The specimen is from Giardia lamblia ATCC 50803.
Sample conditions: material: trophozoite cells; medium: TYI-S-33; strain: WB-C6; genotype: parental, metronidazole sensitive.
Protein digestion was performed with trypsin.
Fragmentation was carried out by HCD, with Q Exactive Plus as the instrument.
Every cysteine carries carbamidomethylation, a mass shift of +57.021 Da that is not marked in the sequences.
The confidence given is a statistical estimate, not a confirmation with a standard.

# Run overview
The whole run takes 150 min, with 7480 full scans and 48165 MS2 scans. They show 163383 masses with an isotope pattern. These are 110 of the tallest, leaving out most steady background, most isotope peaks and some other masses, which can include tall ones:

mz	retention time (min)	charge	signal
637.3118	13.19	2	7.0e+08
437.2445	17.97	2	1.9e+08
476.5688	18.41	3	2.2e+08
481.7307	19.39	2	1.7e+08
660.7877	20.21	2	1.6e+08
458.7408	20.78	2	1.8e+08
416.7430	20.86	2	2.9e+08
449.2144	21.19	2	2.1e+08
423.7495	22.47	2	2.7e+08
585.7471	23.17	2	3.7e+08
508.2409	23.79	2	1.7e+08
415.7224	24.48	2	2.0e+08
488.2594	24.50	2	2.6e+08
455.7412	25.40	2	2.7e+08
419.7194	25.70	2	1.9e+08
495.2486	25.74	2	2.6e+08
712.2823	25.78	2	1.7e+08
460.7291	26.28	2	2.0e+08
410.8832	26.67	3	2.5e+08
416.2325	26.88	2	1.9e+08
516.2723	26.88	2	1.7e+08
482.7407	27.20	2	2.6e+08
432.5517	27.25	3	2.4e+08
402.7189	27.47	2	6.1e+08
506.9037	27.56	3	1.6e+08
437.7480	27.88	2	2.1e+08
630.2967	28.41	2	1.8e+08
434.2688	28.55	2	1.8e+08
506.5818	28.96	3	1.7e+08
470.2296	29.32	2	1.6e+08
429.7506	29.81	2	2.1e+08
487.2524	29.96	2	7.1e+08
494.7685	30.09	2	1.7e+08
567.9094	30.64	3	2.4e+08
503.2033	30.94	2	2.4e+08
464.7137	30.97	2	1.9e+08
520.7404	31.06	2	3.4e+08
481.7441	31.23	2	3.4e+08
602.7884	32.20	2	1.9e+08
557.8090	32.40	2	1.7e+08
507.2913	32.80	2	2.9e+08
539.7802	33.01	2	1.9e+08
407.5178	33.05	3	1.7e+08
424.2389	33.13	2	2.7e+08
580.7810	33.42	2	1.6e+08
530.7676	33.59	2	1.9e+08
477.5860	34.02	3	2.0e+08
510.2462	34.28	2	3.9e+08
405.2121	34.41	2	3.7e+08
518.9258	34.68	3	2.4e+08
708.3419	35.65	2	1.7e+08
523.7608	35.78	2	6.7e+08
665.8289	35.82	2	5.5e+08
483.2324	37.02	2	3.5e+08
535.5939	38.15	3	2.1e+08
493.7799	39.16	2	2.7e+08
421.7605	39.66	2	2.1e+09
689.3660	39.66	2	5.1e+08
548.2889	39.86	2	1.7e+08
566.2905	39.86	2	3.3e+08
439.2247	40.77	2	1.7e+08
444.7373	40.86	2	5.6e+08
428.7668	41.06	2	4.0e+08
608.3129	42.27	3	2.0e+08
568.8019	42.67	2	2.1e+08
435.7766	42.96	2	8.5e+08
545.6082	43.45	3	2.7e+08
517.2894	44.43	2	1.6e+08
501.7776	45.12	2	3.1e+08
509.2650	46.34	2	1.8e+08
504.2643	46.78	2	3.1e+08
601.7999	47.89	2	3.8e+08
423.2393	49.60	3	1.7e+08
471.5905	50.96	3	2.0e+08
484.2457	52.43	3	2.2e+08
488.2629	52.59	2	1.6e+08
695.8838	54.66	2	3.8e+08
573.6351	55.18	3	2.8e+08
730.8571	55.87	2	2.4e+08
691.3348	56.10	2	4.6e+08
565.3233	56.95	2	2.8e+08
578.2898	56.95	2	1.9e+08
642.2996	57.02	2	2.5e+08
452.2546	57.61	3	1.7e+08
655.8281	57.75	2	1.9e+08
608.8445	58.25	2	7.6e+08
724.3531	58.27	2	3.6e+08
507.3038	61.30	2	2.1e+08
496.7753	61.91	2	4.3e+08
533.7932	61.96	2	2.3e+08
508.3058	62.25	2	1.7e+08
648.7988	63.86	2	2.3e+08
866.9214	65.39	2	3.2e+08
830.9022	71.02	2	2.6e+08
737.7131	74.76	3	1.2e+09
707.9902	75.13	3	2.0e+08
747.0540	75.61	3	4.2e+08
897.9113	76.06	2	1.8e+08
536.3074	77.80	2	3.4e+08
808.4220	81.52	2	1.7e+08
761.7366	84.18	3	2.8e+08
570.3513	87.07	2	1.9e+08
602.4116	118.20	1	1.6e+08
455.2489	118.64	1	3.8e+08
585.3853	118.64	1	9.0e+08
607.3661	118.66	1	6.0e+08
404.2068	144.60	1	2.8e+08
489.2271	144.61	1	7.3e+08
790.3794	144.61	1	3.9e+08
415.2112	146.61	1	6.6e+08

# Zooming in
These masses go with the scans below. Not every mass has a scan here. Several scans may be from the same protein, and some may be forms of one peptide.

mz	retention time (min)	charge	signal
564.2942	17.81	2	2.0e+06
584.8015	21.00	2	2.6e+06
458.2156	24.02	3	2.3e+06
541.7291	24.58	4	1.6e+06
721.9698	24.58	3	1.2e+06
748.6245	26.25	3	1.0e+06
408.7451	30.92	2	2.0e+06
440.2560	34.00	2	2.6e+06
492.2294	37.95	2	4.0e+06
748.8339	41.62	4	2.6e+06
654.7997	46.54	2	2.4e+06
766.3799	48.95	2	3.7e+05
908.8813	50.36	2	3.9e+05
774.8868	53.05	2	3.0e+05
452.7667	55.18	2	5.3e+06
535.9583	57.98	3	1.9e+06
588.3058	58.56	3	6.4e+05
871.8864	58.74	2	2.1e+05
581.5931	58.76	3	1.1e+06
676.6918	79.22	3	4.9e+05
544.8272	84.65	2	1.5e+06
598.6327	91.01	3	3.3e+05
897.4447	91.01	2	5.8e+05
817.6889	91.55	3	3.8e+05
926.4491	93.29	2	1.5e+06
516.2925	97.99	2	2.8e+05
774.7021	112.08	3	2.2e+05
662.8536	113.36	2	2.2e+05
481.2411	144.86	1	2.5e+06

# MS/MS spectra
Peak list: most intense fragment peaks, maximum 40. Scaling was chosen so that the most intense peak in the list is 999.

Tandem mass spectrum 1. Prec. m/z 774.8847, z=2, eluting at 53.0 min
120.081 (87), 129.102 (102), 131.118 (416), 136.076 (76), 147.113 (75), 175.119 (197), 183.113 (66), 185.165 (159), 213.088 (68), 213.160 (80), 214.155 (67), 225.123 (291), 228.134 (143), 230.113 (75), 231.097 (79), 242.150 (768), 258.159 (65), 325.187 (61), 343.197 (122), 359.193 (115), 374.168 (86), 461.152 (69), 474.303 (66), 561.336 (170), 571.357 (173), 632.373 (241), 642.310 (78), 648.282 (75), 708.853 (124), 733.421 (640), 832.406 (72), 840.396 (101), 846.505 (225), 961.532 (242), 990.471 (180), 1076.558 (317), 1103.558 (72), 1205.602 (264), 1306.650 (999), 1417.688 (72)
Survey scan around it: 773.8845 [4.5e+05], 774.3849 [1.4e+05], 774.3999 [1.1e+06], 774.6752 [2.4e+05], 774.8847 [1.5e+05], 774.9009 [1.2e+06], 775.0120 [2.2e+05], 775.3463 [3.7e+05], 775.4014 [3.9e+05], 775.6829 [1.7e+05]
Best hit: LNSELGTAINEEEK selected as M+2 - high, 90%
Source protein: Coiled-coil protein (GL50803_0016039, A0A644F389)
Peak assignments: {"129.102": "y(1)-H2O", "147.113": "y(1)", "228.134": "b(2)", "648.282": "y(5)", "832.406": "y(7)", "990.471": "y(9)", "1103.558": "y(10)"}

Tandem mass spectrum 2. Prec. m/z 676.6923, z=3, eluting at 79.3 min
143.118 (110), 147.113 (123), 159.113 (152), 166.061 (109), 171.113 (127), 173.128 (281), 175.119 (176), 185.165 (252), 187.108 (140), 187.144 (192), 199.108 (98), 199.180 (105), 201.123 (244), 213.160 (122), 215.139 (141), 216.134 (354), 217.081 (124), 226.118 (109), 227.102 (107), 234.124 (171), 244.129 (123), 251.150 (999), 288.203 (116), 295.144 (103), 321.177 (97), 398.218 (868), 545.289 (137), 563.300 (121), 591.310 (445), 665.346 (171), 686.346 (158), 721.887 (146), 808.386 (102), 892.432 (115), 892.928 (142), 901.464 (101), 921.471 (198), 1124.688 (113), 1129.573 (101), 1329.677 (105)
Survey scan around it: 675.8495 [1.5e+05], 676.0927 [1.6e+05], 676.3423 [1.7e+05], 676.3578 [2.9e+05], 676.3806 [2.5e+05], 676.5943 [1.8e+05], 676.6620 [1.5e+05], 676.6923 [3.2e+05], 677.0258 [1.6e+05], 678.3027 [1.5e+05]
Best hit: VSNNGLISLDICHAIVSSK selected as M+1 - high, 90%
Source protein: Kinase, NEK (GL50803_005489, A8B355)
Peak assignments: {"147.113": "y(1)", "159.113": "a(2)", "187.108": "b(2)", "216.134": "y(2)-H2O", "321.177": "y(3)", "665.346": "y(12)²⁺", "721.887": "y(13)²⁺", "901.464": "y(8)", "1129.573": "y(10)", "1329.677": "y(12)"}

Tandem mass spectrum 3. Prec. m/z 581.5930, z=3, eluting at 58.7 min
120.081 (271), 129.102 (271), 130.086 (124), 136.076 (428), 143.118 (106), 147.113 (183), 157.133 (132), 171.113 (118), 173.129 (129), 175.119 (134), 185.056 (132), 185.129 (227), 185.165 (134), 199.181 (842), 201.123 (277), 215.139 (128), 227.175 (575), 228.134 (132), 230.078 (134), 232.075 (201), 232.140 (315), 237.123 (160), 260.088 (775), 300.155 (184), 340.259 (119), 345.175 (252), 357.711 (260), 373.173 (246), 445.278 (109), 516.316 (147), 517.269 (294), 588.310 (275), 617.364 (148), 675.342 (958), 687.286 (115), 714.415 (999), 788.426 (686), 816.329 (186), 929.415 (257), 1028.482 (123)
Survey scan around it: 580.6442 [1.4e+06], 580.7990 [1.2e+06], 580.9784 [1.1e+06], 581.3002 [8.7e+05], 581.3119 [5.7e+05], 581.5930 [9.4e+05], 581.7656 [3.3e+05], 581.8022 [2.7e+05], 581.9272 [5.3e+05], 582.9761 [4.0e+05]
Best hit: DNDGELAVLENECHK - high, 90%
Source protein: Coiled-coil protein (GL50803_0016039, A0A644F389)
Peak assignments: {"129.102": "y(1)-H2O", "130.086": "y(1)-NH3", "147.113": "y(1)", "230.078": "b(2)", "687.286": "y(5)", "816.329": "y(6)", "929.415": "y(7)", "1028.482": "y(8)"}

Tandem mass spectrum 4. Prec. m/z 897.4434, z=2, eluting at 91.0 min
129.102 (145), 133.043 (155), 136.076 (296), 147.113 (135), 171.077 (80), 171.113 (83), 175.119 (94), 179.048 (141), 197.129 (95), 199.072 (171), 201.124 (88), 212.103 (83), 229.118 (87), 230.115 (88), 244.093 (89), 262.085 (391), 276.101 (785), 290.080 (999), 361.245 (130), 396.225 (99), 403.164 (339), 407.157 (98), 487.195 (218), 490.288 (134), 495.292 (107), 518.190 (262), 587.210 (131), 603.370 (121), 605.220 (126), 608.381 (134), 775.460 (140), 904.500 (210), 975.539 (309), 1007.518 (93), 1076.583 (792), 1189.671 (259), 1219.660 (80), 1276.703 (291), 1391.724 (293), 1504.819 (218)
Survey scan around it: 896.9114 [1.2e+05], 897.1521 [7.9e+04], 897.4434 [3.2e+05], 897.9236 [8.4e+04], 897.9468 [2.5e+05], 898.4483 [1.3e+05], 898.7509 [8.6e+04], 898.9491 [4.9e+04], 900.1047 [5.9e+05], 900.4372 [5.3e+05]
Best hit: CELDSITAETALETLK - very high, 99%
Source protein: Coiled-coil protein (GL50803_0016039, A0A644F389)
Peak assignments: {"129.102": "y(1)-H2O", "133.043": "a(1)", "147.113": "y(1)", "201.124": "int(SI)", "229.118": "int(LD)", "262.085": "a(2)", "290.080": "b(2)", "361.245": "y(3)", "403.164": "b(3)", "490.288": "y(4)", "518.190": "b(4)", "587.210": "b(5)-H2O", "603.370": "y(5)", "605.220": "b(5)", "775.460": "y(7)", "904.500": "y(8)", "975.539": "y(9)", "1076.583": "y(10)", "1189.671": "y(11)", "1276.703": "y(12)", "1391.724": "y(13)", "1504.819": "y(14)"}

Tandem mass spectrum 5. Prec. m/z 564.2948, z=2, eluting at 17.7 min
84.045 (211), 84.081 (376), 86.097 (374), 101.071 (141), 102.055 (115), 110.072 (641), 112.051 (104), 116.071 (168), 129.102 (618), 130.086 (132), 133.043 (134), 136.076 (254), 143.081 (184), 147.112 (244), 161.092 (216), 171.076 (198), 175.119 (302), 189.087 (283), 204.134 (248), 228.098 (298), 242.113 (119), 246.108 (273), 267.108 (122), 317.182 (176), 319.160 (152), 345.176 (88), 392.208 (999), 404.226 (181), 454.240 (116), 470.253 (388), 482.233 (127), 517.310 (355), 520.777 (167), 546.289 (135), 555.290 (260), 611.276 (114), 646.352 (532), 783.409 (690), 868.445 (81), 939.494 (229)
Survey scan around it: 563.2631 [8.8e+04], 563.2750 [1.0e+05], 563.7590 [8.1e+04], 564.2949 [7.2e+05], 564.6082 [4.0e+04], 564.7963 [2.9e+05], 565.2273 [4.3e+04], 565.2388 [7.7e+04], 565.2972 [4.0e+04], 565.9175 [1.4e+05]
Best hit: HSKEEVRDK - high, 90%
Source protein: Histidyl-tRNA synthetase (GL50803_0022808, A8B6T4)
Peak assignments: {"84.045": "E-H2O immonium", "84.081": "K-NH3 immonium", "102.055": "E immonium", "110.072": "H immonium", "129.102": "y(1)-H2O", "130.086": "y(1)-NH3", "147.112": "y(1)", "345.176": "int(SKE)", "454.240": "a(4)", "482.233": "b(4)", "517.310": "y(4)", "555.290": "parent-H2O²⁺", "611.276": "b(5)", "646.352": "y(5)"}

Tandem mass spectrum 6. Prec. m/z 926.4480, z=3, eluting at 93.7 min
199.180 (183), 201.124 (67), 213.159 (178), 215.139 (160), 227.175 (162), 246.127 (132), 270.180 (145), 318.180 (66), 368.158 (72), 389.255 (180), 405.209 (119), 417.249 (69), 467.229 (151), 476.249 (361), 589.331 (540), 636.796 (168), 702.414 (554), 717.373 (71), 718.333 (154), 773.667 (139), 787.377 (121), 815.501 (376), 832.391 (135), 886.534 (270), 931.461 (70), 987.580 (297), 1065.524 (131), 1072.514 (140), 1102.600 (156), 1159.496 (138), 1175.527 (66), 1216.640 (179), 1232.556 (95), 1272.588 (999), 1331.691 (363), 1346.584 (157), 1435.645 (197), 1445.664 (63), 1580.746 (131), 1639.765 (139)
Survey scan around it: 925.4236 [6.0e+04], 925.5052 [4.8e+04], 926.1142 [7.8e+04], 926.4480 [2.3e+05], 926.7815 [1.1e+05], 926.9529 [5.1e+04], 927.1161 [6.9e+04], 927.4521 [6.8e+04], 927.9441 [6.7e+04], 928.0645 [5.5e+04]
Best hit: LLYMHEN(deam)GLCNVDNDTALIIATER selected as M+1 - high, 90%
Source protein: Kinase, NEK (GL50803_005489, A8B355)
Peak assignments: {"199.180": "a(2)", "227.175": "b(2)", "405.209": "y(3)", "476.249": "y(4)", "589.331": "y(5)", "702.414": "y(6)", "787.377": "b(6)", "815.501": "y(7)", "886.534": "y(8)", "987.580": "y(9)", "1072.514": "b(9)", "1102.600": "y(10)", "1216.640": "y(11)", "1232.556": "b(10)", "1331.691": "y(12)", "1346.584": "b(11)", "1445.664": "b(12)"}

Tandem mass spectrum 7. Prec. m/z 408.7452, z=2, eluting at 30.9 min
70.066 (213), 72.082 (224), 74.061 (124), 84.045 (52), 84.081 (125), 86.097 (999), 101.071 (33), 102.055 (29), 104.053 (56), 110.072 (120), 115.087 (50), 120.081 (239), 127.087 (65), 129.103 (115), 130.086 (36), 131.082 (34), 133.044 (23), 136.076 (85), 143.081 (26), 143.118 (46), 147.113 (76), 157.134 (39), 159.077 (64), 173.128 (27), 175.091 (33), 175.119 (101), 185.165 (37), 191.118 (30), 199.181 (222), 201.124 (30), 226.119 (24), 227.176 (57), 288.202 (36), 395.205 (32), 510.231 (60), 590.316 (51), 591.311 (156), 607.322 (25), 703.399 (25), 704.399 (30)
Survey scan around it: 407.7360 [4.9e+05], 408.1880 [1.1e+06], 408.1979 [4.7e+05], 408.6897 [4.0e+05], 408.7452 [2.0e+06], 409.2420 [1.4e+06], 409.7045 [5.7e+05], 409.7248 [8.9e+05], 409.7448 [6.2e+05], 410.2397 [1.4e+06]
Best hit: LLKAEDK - very low, 10%; ILDTVQK - very low, 10%; LLDQVTK - very low, 5%; another sequence or form - moderate, 75%
Another sequence also explains some of the peaks.
Peak assignments for the leading candidate: {"84.045": "E-H2O immonium", "84.081": "K-NH3 immonium", "86.097": "L/I immonium", "102.055": "E immonium", "129.103": "y(1)-H2O", "130.086": "y(1)-NH3", "147.113": "y(1)", "199.181": "a(2)", "227.176": "b(2)", "590.316": "y(5)", "703.399": "y(6)"}

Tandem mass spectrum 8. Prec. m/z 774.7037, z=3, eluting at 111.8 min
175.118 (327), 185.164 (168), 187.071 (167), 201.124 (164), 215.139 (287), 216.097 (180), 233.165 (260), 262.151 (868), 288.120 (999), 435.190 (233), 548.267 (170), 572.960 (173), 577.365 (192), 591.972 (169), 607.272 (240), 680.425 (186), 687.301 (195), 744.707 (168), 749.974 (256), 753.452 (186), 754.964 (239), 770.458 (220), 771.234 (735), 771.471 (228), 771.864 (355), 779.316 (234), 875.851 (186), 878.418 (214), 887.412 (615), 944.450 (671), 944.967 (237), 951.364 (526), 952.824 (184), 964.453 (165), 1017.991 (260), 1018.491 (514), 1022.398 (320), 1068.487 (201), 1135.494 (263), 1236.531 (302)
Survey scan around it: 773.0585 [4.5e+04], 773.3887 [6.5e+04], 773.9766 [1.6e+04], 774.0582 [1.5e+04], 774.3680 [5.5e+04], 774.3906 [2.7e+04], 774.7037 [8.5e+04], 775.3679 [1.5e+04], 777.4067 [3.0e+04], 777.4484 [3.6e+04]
Best hit: no reliable match

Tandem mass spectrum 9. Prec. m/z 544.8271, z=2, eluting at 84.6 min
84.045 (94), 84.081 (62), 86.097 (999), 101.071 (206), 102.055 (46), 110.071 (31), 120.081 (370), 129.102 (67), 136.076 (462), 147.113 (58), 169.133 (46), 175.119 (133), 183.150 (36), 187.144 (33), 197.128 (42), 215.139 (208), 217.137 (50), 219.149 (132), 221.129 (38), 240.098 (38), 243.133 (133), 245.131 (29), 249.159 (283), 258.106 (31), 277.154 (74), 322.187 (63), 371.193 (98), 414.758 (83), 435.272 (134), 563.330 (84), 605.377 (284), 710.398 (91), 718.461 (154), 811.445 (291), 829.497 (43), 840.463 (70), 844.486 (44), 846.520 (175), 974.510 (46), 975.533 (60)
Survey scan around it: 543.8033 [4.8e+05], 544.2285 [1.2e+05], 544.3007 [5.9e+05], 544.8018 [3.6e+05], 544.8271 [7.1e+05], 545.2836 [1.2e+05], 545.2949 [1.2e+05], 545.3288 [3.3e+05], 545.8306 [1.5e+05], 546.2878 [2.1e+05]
Best hit: LEQLGLLFR - very high, 99%
Source protein: Histidyl-tRNA synthetase (GL50803_0022808, A8B6T4)
Peak assignments: {"84.045": "E-H2O immonium", "86.097": "L/I immonium", "101.071": "Q immonium", "102.055": "E immonium", "120.081": "F immonium", "175.119": "y(1)", "215.139": "a(2)", "240.098": "int(EQ-H2O)", "243.133": "b(2)", "258.106": "int(EQ)", "322.187": "y(2)", "371.193": "b(3)", "435.272": "y(3)", "605.377": "y(5)", "718.461": "y(6)", "829.497": "y(7)-NH3", "846.520": "y(7)"}
Likely also present: LYTFQFLR (2+), giving b(2) 277.154, y(4) 563.330, y(5) 710.398, y(6) 811.445, y(7) 974.510

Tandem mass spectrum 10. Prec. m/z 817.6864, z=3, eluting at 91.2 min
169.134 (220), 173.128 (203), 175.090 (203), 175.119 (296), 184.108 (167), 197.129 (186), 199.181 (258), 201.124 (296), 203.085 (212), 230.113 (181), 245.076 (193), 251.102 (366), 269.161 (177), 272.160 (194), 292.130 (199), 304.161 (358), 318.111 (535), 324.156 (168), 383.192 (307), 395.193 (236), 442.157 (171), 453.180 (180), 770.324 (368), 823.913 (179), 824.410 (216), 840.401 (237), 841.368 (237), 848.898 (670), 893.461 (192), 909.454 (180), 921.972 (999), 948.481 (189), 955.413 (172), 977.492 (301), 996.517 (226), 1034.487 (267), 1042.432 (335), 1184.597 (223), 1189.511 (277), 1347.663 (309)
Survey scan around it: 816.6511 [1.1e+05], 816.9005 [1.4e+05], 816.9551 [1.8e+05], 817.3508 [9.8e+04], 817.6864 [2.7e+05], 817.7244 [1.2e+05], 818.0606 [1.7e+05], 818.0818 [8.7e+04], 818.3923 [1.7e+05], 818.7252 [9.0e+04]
Best hit: DEQSYMPPEAIFSNASTYDER selected as M+1 - high, 90%
Source protein: Kinase, NEK (GL50803_005489, A8B355)
Peak assignments: {"175.119": "y(1)", "245.076": "b(2)", "304.161": "y(2)", "324.156": "int(PPE)", "395.193": "int(PPEA)", "442.157": "b(4)-H2O", "770.324": "y(6)", "841.368": "y(7)", "848.898": "y(15)²⁺", "955.413": "y(8)", "1042.432": "y(9)", "1189.511": "y(10)"}

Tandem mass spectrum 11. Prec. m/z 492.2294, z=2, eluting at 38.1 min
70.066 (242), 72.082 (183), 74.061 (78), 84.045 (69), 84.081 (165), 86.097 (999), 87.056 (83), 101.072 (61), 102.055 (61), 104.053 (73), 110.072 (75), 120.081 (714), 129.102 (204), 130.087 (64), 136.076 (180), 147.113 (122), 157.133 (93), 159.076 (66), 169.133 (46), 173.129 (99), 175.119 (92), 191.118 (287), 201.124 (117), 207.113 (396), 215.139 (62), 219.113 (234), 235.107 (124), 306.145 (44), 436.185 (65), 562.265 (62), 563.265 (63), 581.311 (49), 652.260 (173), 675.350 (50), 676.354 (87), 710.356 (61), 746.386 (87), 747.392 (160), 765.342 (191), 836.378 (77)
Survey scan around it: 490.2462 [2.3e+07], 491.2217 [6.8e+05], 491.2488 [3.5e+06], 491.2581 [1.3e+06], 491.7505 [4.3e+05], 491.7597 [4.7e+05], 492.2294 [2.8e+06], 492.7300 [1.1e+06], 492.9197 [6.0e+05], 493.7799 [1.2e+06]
Best hit: FALSECEK - very high, 99%
Source protein: Histidyl-tRNA synthetase (GL50803_0022808, A8B6T4)
Peak assignments: {"84.045": "E-H2O immonium", "84.081": "K-NH3 immonium", "86.097": "L/I immonium", "102.055": "E immonium", "120.081": "F immonium", "129.102": "y(1)-H2O", "130.087": "y(1)-NH3", "147.113": "y(1)", "173.129": "int(LS-CO)", "191.118": "a(2)", "201.124": "int(LS)", "219.113": "b(2)", "436.185": "y(3)", "652.260": "y(5)", "765.342": "y(6)", "836.378": "y(7)"}

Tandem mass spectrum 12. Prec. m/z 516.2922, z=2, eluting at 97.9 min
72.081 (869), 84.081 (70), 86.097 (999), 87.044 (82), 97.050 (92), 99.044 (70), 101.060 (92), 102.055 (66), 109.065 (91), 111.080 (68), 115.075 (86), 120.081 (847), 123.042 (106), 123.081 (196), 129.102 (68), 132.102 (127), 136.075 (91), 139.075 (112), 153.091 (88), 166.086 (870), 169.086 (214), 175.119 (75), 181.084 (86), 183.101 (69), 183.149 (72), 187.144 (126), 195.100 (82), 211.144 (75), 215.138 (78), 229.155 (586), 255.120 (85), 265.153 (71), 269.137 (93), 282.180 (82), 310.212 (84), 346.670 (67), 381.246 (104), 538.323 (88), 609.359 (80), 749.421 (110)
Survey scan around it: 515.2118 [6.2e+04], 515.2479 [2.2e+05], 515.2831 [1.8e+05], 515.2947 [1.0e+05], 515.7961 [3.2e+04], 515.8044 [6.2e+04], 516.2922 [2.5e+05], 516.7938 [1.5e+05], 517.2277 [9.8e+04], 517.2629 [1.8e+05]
Best hit: APIVLDASVF - very high, 99%
Source protein: Histidyl-tRNA synthetase (GL50803_0022808, A8B6T4)
Peak assignments: {"72.081": "V immonium", "86.097": "L/I immonium", "120.081": "F immonium", "166.086": "y(1)", "183.149": "int(PI-CO)", "211.144": "int(PI)", "265.153": "y(2)", "282.180": "b(3)", "310.212": "int(PIV)", "381.246": "b(4)", "538.323": "int(PIVLD)", "609.359": "b(6)", "749.421": "b(8)-H2O"}

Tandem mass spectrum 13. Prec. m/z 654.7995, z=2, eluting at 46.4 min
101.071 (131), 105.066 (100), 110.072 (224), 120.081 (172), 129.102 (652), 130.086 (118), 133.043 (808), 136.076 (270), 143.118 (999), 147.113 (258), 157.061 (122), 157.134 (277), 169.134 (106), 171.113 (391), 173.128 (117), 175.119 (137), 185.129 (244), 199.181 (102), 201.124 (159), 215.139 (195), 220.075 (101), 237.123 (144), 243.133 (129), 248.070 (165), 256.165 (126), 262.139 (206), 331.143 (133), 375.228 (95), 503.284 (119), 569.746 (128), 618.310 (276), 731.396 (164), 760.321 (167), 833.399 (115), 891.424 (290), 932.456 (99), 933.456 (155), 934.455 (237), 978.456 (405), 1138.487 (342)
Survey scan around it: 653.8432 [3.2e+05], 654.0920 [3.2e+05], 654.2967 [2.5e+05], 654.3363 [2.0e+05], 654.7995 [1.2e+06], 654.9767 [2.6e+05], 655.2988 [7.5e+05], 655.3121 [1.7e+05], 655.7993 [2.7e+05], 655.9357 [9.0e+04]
Best hit: AVCSCIDQLDK - very high, 99%
Source protein: Histidyl-tRNA synthetase (GL50803_0022808, A8B6T4)
Peak assignments: {"101.071": "Q immonium", "129.102": "y(1)-H2O", "130.086": "y(1)-NH3", "133.043": "C(cam) immonium", "143.118": "a(2)", "147.113": "y(1)", "171.113": "b(2)", "220.075": "int(CS-CO)", "248.070": "int(CS)", "262.139": "y(2)", "331.143": "b(3)", "375.228": "y(3)", "503.284": "y(4)", "569.746": "y(9)²⁺", "618.310": "y(5)", "731.396": "y(6)", "891.424": "y(7)", "978.456": "y(8)", "1138.487": "y(9)"}

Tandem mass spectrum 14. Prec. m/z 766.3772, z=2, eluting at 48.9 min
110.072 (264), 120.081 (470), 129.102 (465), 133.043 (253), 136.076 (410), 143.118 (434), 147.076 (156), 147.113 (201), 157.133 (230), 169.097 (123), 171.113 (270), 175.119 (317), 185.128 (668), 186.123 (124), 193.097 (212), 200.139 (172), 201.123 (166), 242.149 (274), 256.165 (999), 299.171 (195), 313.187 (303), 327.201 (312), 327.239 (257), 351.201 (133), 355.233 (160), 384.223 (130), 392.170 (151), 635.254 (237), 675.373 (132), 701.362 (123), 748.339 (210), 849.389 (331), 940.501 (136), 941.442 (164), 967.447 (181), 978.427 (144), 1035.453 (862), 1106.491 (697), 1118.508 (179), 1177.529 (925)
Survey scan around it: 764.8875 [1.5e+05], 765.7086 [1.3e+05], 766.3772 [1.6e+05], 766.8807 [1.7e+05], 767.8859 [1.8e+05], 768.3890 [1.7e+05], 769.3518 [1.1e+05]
Best hit: LAAVAAGETLNECGR - very high, 99%
Source protein: Thiamine diphosphokinase (GL50803_0011763, D3KGL9)
Peak assignments: {"133.043": "C(cam) immonium", "143.118": "int(AV-CO)", "157.133": "a(2)", "171.113": "int(AV)", "175.119": "y(1)", "185.128": "b(2)", "242.149": "int(AAV)", "256.165": "b(3)", "299.171": "int(VAAG)", "313.187": "int(AAVA)", "327.239": "a(4)", "355.233": "b(4)", "392.170": "y(3)", "635.254": "y(5)", "748.339": "y(6)", "849.389": "y(7)", "978.427": "y(8)", "1035.453": "y(9)", "1106.491": "y(10)", "1177.529": "y(11)"}

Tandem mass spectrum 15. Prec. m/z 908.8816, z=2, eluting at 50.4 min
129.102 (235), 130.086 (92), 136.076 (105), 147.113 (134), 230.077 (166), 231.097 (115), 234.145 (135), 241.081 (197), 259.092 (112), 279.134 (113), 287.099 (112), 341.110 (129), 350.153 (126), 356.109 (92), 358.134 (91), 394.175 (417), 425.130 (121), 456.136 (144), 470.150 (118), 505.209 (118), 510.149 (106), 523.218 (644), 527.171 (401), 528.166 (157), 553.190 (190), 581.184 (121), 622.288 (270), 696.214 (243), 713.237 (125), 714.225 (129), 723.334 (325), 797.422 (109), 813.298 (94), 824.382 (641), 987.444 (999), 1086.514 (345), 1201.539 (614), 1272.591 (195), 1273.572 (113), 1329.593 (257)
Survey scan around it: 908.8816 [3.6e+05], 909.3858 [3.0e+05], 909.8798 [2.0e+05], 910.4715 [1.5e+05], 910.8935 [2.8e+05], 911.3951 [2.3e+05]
Best hit: EEDNGADVYTTVECSK - very high, 99%
Source protein: VID27 cytoplasmic protein (GL50803_0013914, A0A644F483)
Peak assignments: {"129.102": "y(1)-H2O", "130.086": "y(1)-NH3", "136.076": "Y immonium", "147.113": "y(1)", "230.077": "int(DN)", "231.097": "a(2)", "234.145": "y(2)", "241.081": "b(2)-H2O", "259.092": "b(2)", "287.099": "int(DNG)", "356.109": "b(3)-H2O", "358.134": "int(DNGA)", "394.175": "y(3)", "470.150": "b(4)-H2O", "505.209": "y(4)-H2O", "523.218": "y(4)", "527.171": "b(5)-H2O", "622.288": "y(5)", "713.237": "b(7)-H2O", "714.225": "b(7)-NH3", "723.334": "y(6)", "824.382": "y(7)", "987.444": "y(8)", "1086.514": "y(9)", "1201.539": "y(10)", "1329.593": "y(12)"}

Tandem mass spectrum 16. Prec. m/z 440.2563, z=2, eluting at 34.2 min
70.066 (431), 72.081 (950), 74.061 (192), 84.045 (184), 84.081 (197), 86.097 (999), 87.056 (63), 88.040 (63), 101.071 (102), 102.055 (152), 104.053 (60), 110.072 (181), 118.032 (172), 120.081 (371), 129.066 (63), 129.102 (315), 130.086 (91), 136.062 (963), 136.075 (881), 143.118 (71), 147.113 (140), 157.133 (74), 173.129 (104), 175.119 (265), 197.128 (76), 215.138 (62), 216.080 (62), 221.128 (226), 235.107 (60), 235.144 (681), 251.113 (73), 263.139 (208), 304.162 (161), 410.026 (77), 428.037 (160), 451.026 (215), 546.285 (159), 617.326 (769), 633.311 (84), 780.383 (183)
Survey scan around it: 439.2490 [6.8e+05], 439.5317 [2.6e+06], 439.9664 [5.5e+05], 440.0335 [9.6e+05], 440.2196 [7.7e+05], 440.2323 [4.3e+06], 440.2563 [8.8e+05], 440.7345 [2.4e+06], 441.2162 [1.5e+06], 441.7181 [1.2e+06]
Best hit: none found

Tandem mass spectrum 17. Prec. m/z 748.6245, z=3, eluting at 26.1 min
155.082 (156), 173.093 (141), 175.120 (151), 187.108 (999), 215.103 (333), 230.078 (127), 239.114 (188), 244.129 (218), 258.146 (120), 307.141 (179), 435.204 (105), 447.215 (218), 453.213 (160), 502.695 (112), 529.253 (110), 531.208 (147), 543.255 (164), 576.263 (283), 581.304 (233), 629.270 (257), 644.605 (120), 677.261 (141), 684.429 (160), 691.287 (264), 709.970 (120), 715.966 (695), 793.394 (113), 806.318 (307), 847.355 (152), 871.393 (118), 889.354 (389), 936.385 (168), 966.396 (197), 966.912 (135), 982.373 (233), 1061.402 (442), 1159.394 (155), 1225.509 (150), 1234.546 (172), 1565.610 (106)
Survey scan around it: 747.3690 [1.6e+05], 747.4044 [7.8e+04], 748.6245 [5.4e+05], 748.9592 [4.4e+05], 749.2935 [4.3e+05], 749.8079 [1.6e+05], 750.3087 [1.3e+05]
Best hit: DVTHKPDYEGDT(ph)DDEGNEK - very high, 99%
Source protein: Kinase, NEK (GL50803_005489, A8B355)
Peak assignments: {"187.108": "a(2)", "215.103": "b(2)", "239.114": "int(TH)", "258.146": "y(2)-H2O", "435.204": "b(4)-H2O", "447.215": "y(4)", "453.213": "b(4)", "502.695": "y(9)-H3PO4²⁺", "531.208": "y(10)-H3PO4²⁺", "543.255": "b(9)²⁺", "576.263": "y(5)", "581.304": "b(5)", "629.270": "b(11)²⁺", "677.261": "y(12)-H3PO4²⁺", "691.287": "y(6)", "715.966": "parent-H3PO4³⁺", "793.394": "b(7)", "806.318": "y(7)", "847.355": "y(15)-H3PO4²⁺", "889.354": "y(8)-H3PO4", "966.396": "y(17)-H3PO4²⁺", "1061.402": "y(10)-H3PO4", "1159.394": "y(10)", "1565.610": "y(14)-H3PO4"}

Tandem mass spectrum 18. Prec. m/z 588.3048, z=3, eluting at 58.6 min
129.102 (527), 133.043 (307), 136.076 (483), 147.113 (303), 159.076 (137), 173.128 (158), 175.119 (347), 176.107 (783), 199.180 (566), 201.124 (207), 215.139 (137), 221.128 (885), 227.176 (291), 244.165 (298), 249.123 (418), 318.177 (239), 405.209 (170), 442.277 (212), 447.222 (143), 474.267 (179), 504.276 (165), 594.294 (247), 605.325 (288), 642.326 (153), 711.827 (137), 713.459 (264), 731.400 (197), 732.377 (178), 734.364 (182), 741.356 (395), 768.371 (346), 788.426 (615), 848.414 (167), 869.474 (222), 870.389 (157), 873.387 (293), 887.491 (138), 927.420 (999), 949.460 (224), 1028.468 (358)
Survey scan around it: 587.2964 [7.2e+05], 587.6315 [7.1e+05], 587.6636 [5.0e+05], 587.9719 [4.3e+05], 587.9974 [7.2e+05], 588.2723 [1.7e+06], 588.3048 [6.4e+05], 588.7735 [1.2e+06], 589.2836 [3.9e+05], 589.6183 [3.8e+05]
Best hit: ARGDELCAVGGSIGIER selected as M+3 - high, 85%; another sequence or form - very low, 15%
Source protein: Histidyl-tRNA synthetase (GL50803_0022808, A8B6T4)
Peak assignments: {"133.043": "C(cam) immonium", "175.119": "y(1)", "474.267": "y(4)", "642.326": "b(6)", "731.400": "y(7)", "788.426": "y(8)", "869.474": "y(9)-H2O", "873.387": "b(8)", "887.491": "y(9)"}

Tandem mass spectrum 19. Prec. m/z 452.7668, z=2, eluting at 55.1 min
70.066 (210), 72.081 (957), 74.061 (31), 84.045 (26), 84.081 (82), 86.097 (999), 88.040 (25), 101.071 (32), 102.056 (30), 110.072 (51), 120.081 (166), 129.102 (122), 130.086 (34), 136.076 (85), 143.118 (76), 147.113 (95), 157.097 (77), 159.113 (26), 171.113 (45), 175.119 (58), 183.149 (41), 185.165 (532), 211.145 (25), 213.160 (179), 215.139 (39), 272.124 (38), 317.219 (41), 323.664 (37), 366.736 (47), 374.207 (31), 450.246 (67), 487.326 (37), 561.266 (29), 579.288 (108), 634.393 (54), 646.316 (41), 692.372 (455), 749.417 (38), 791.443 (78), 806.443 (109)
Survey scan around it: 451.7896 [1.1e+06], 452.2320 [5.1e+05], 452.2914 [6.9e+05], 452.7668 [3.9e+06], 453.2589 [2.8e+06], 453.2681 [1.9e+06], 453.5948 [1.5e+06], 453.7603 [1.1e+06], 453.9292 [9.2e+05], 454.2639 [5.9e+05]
Best hit: IVLEQFR - very high, 99%
Source protein: Kinase, NEK (GL50803_005489, A8B355)
Peak assignments: {"72.081": "V immonium", "84.045": "E-H2O immonium", "86.097": "L/I immonium", "101.071": "Q immonium", "102.056": "E immonium", "120.081": "F immonium", "175.119": "y(1)", "185.165": "a(2)", "213.160": "b(2)", "450.246": "y(3)", "579.288": "y(4)", "692.372": "y(5)", "791.443": "y(6)"}

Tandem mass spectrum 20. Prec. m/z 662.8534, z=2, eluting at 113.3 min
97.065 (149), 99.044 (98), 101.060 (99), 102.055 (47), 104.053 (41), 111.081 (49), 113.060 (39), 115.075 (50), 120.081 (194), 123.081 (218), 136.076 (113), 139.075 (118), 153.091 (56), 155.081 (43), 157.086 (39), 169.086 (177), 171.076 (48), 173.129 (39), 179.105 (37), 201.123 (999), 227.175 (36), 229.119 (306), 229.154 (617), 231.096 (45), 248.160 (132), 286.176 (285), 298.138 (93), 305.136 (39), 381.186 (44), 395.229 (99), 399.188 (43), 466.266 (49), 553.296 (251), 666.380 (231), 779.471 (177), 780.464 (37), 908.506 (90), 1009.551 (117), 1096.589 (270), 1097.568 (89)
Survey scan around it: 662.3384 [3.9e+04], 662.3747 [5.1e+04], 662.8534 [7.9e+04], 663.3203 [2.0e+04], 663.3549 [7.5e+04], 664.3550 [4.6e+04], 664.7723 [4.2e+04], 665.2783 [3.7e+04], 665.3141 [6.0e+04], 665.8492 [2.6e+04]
Best hit: DLSTELLSAFTK - very high, 99%
Source protein: Histidyl-tRNA synthetase (GL50803_0022808, A8B6T4)
Peak assignments: {"102.055": "E immonium", "120.081": "F immonium", "201.123": "a(2)", "227.175": "int(LL)", "229.119": "b(2)", "231.096": "int(TE)", "248.160": "y(2)", "298.138": "b(3)-H2O", "395.229": "y(3)", "399.188": "b(4)-H2O", "466.266": "y(4)", "553.296": "y(5)", "666.380": "y(6)", "779.471": "y(7)", "908.506": "y(8)", "1009.551": "y(9)", "1096.589": "y(10)"}

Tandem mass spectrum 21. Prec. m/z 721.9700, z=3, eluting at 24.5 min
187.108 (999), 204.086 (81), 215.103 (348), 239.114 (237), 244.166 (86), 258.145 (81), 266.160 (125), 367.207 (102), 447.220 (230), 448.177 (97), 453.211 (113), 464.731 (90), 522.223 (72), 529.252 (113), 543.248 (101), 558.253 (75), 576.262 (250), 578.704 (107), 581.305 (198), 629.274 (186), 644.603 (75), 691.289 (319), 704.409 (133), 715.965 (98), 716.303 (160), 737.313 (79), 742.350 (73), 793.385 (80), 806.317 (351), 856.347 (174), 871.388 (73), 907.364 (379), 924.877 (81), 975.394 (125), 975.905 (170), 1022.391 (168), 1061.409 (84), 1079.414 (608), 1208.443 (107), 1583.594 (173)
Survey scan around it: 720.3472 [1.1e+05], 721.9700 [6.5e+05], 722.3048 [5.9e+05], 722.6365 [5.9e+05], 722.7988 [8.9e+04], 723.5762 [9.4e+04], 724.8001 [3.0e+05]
Compared with scan 17, this peptide measures about 79.96 Da lighter. The peaks in common include that scan's b(5), b(7), b(9)²⁺, b(11)²⁺, y(4), y(5), y(6) and y(7). Shifted by that mass: scan 17's y(10) to 1079.414.
Best hit: DVTHKPDYEGDTDDEGNEK - very high, 99%
Source protein: Kinase, NEK (GL50803_005489, A8B355)
Peak assignments: {"187.108": "a(2)", "215.103": "b(2)", "239.114": "int(TH)", "258.145": "y(2)-H2O", "266.160": "int(HK)", "367.207": "int(THK)", "447.220": "y(4)", "453.211": "b(4)", "543.248": "b(9)²⁺", "558.253": "y(5)-H2O", "576.262": "y(5)", "581.305": "b(5)", "629.274": "b(11)²⁺", "691.289": "y(6)", "715.965": "parent-H2O³⁺", "716.303": "parent-H2O³⁺ isotope", "737.313": "b(13)²⁺", "793.385": "b(7)", "806.317": "y(7)", "856.347": "y(15)²⁺", "907.364": "y(8)", "924.877": "y(16)²⁺", "1022.391": "y(9)", "1061.409": "y(10)-H2O", "1079.414": "y(10)", "1583.594": "y(14)"}

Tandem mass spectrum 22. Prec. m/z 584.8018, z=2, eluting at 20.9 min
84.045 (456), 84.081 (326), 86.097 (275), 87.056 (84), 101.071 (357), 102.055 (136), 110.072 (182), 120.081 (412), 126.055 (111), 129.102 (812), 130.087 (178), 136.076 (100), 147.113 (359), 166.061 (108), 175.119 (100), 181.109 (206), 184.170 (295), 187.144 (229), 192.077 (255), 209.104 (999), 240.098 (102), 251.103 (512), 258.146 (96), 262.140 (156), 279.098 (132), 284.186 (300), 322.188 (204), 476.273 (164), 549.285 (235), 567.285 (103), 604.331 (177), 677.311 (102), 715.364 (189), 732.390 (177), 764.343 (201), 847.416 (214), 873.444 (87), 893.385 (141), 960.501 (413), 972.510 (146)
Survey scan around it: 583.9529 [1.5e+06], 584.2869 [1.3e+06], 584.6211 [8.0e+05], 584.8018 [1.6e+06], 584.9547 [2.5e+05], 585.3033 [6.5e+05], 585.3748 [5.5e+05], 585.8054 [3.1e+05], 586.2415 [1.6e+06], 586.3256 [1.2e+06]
Best hit: AHLDQAGTLDK - very high, 99%
Source protein: Ankyrin repeat protein 1 (GL50803_0016156, A8BX32)
Peak assignments: {"84.045": "Q-NH3 immonium", "84.081": "K-NH3 immonium", "86.097": "L/I immonium", "101.071": "Q immonium", "110.072": "H immonium", "129.102": "y(1)-H2O", "130.087": "y(1)-NH3", "147.113": "y(1)", "181.109": "a(2)", "209.104": "b(2)", "258.146": "y(5)-H2O²⁺", "262.140": "y(2)", "322.188": "b(3)", "476.273": "y(4)", "549.285": "y(10)²⁺", "604.331": "y(6)", "715.364": "y(7)-NH3", "732.390": "y(7)", "847.416": "y(8)", "960.501": "y(9)"}

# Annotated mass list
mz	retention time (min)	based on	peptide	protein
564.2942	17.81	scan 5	HSKEEVRDK	Histidyl-tRNA synthetase (A8B6T4)
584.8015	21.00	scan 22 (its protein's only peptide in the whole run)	AHLDQAGTLDK	Ankyrin repeat protein 1 (A8BX32) (rests on one peptide)
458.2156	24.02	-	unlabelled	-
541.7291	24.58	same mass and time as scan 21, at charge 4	DVTHKPDYEGDTDDEGNEK	Kinase, NEK (A8B355)
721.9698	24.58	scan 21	DVTHKPDYEGDTDDEGNEK	Kinase, NEK (A8B355)
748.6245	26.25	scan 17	DVTHKPDYEGDT(ph)DDEGNEK	Kinase, NEK (A8B355)
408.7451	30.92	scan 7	LLKAEDK (only a guess)	-
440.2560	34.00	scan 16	unlabelled	-
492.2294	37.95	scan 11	FALSECEK	Histidyl-tRNA synthetase (A8B6T4)
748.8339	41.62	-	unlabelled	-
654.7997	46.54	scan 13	AVCSCIDQLDK	Histidyl-tRNA synthetase (A8B6T4)
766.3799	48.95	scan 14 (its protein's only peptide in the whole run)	LAAVAAGETLNECGR	Thiamine diphosphokinase (D3KGL9) (rests on one peptide)
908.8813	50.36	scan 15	EEDNGADVYTTVECSK	VID27 cytoplasmic protein (A0A644F483)
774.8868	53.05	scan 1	LNSELGTAINEEEK selected as M+2	Coiled-coil protein (A0A644F389)
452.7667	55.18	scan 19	IVLEQFR	Kinase, NEK (A8B355)
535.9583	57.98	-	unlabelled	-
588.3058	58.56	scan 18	ARGDELCAVGGSIGIER selected as M+3	Histidyl-tRNA synthetase (A8B6T4)
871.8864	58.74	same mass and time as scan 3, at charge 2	DNDGELAVLENECHK	Coiled-coil protein (A0A644F389)
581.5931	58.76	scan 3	DNDGELAVLENECHK	Coiled-coil protein (A0A644F389)
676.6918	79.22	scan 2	VSNNGLISLDICHAIVSSK selected as M+1	Kinase, NEK (A8B355)
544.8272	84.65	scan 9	LEQLGLLFR	Histidyl-tRNA synthetase (A8B6T4)
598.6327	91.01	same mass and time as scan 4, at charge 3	CELDSITAETALETLK	Coiled-coil protein (A0A644F389)
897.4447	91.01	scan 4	CELDSITAETALETLK	Coiled-coil protein (A0A644F389)
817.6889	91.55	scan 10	DEQSYMPPEAIFSNASTYDER selected as M+1	Kinase, NEK (A8B355)
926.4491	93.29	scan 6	LLYMHEN(deam)GLCNVDNDTALIIATER selected as M+1	Kinase, NEK (A8B355)
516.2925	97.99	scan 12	APIVLDASVF	Histidyl-tRNA synthetase (A8B6T4)
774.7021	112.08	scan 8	unlabelled	-
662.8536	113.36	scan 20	DLSTELLSAFTK	Histidyl-tRNA synthetase (A8B6T4)
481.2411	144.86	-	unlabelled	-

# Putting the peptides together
- Scans 1, 3 and 4: 3 peptides of Coiled-coil protein (GL50803_0016039, A0A644F389). These scans cover residues 419-434, 585-598 and 673-687 of its 826 residues.
- Scans 2, 6, 10, 17, 19 and 21: 5 peptides of Kinase, NEK (GL50803_005489, A8B355). These scans cover residues 154-200, 227-245 and 400-423 of its 536 residues.
- Scans 5, 9, 11, 12, 13, 18 and 20: 7 peptides of Histidyl-tRNA synthetase (GL50803_0022808, A8B6T4). These scans cover residues 25-34, 356-367, 615-634, 704-712, 773-789 and 927-934 of its 961 residues.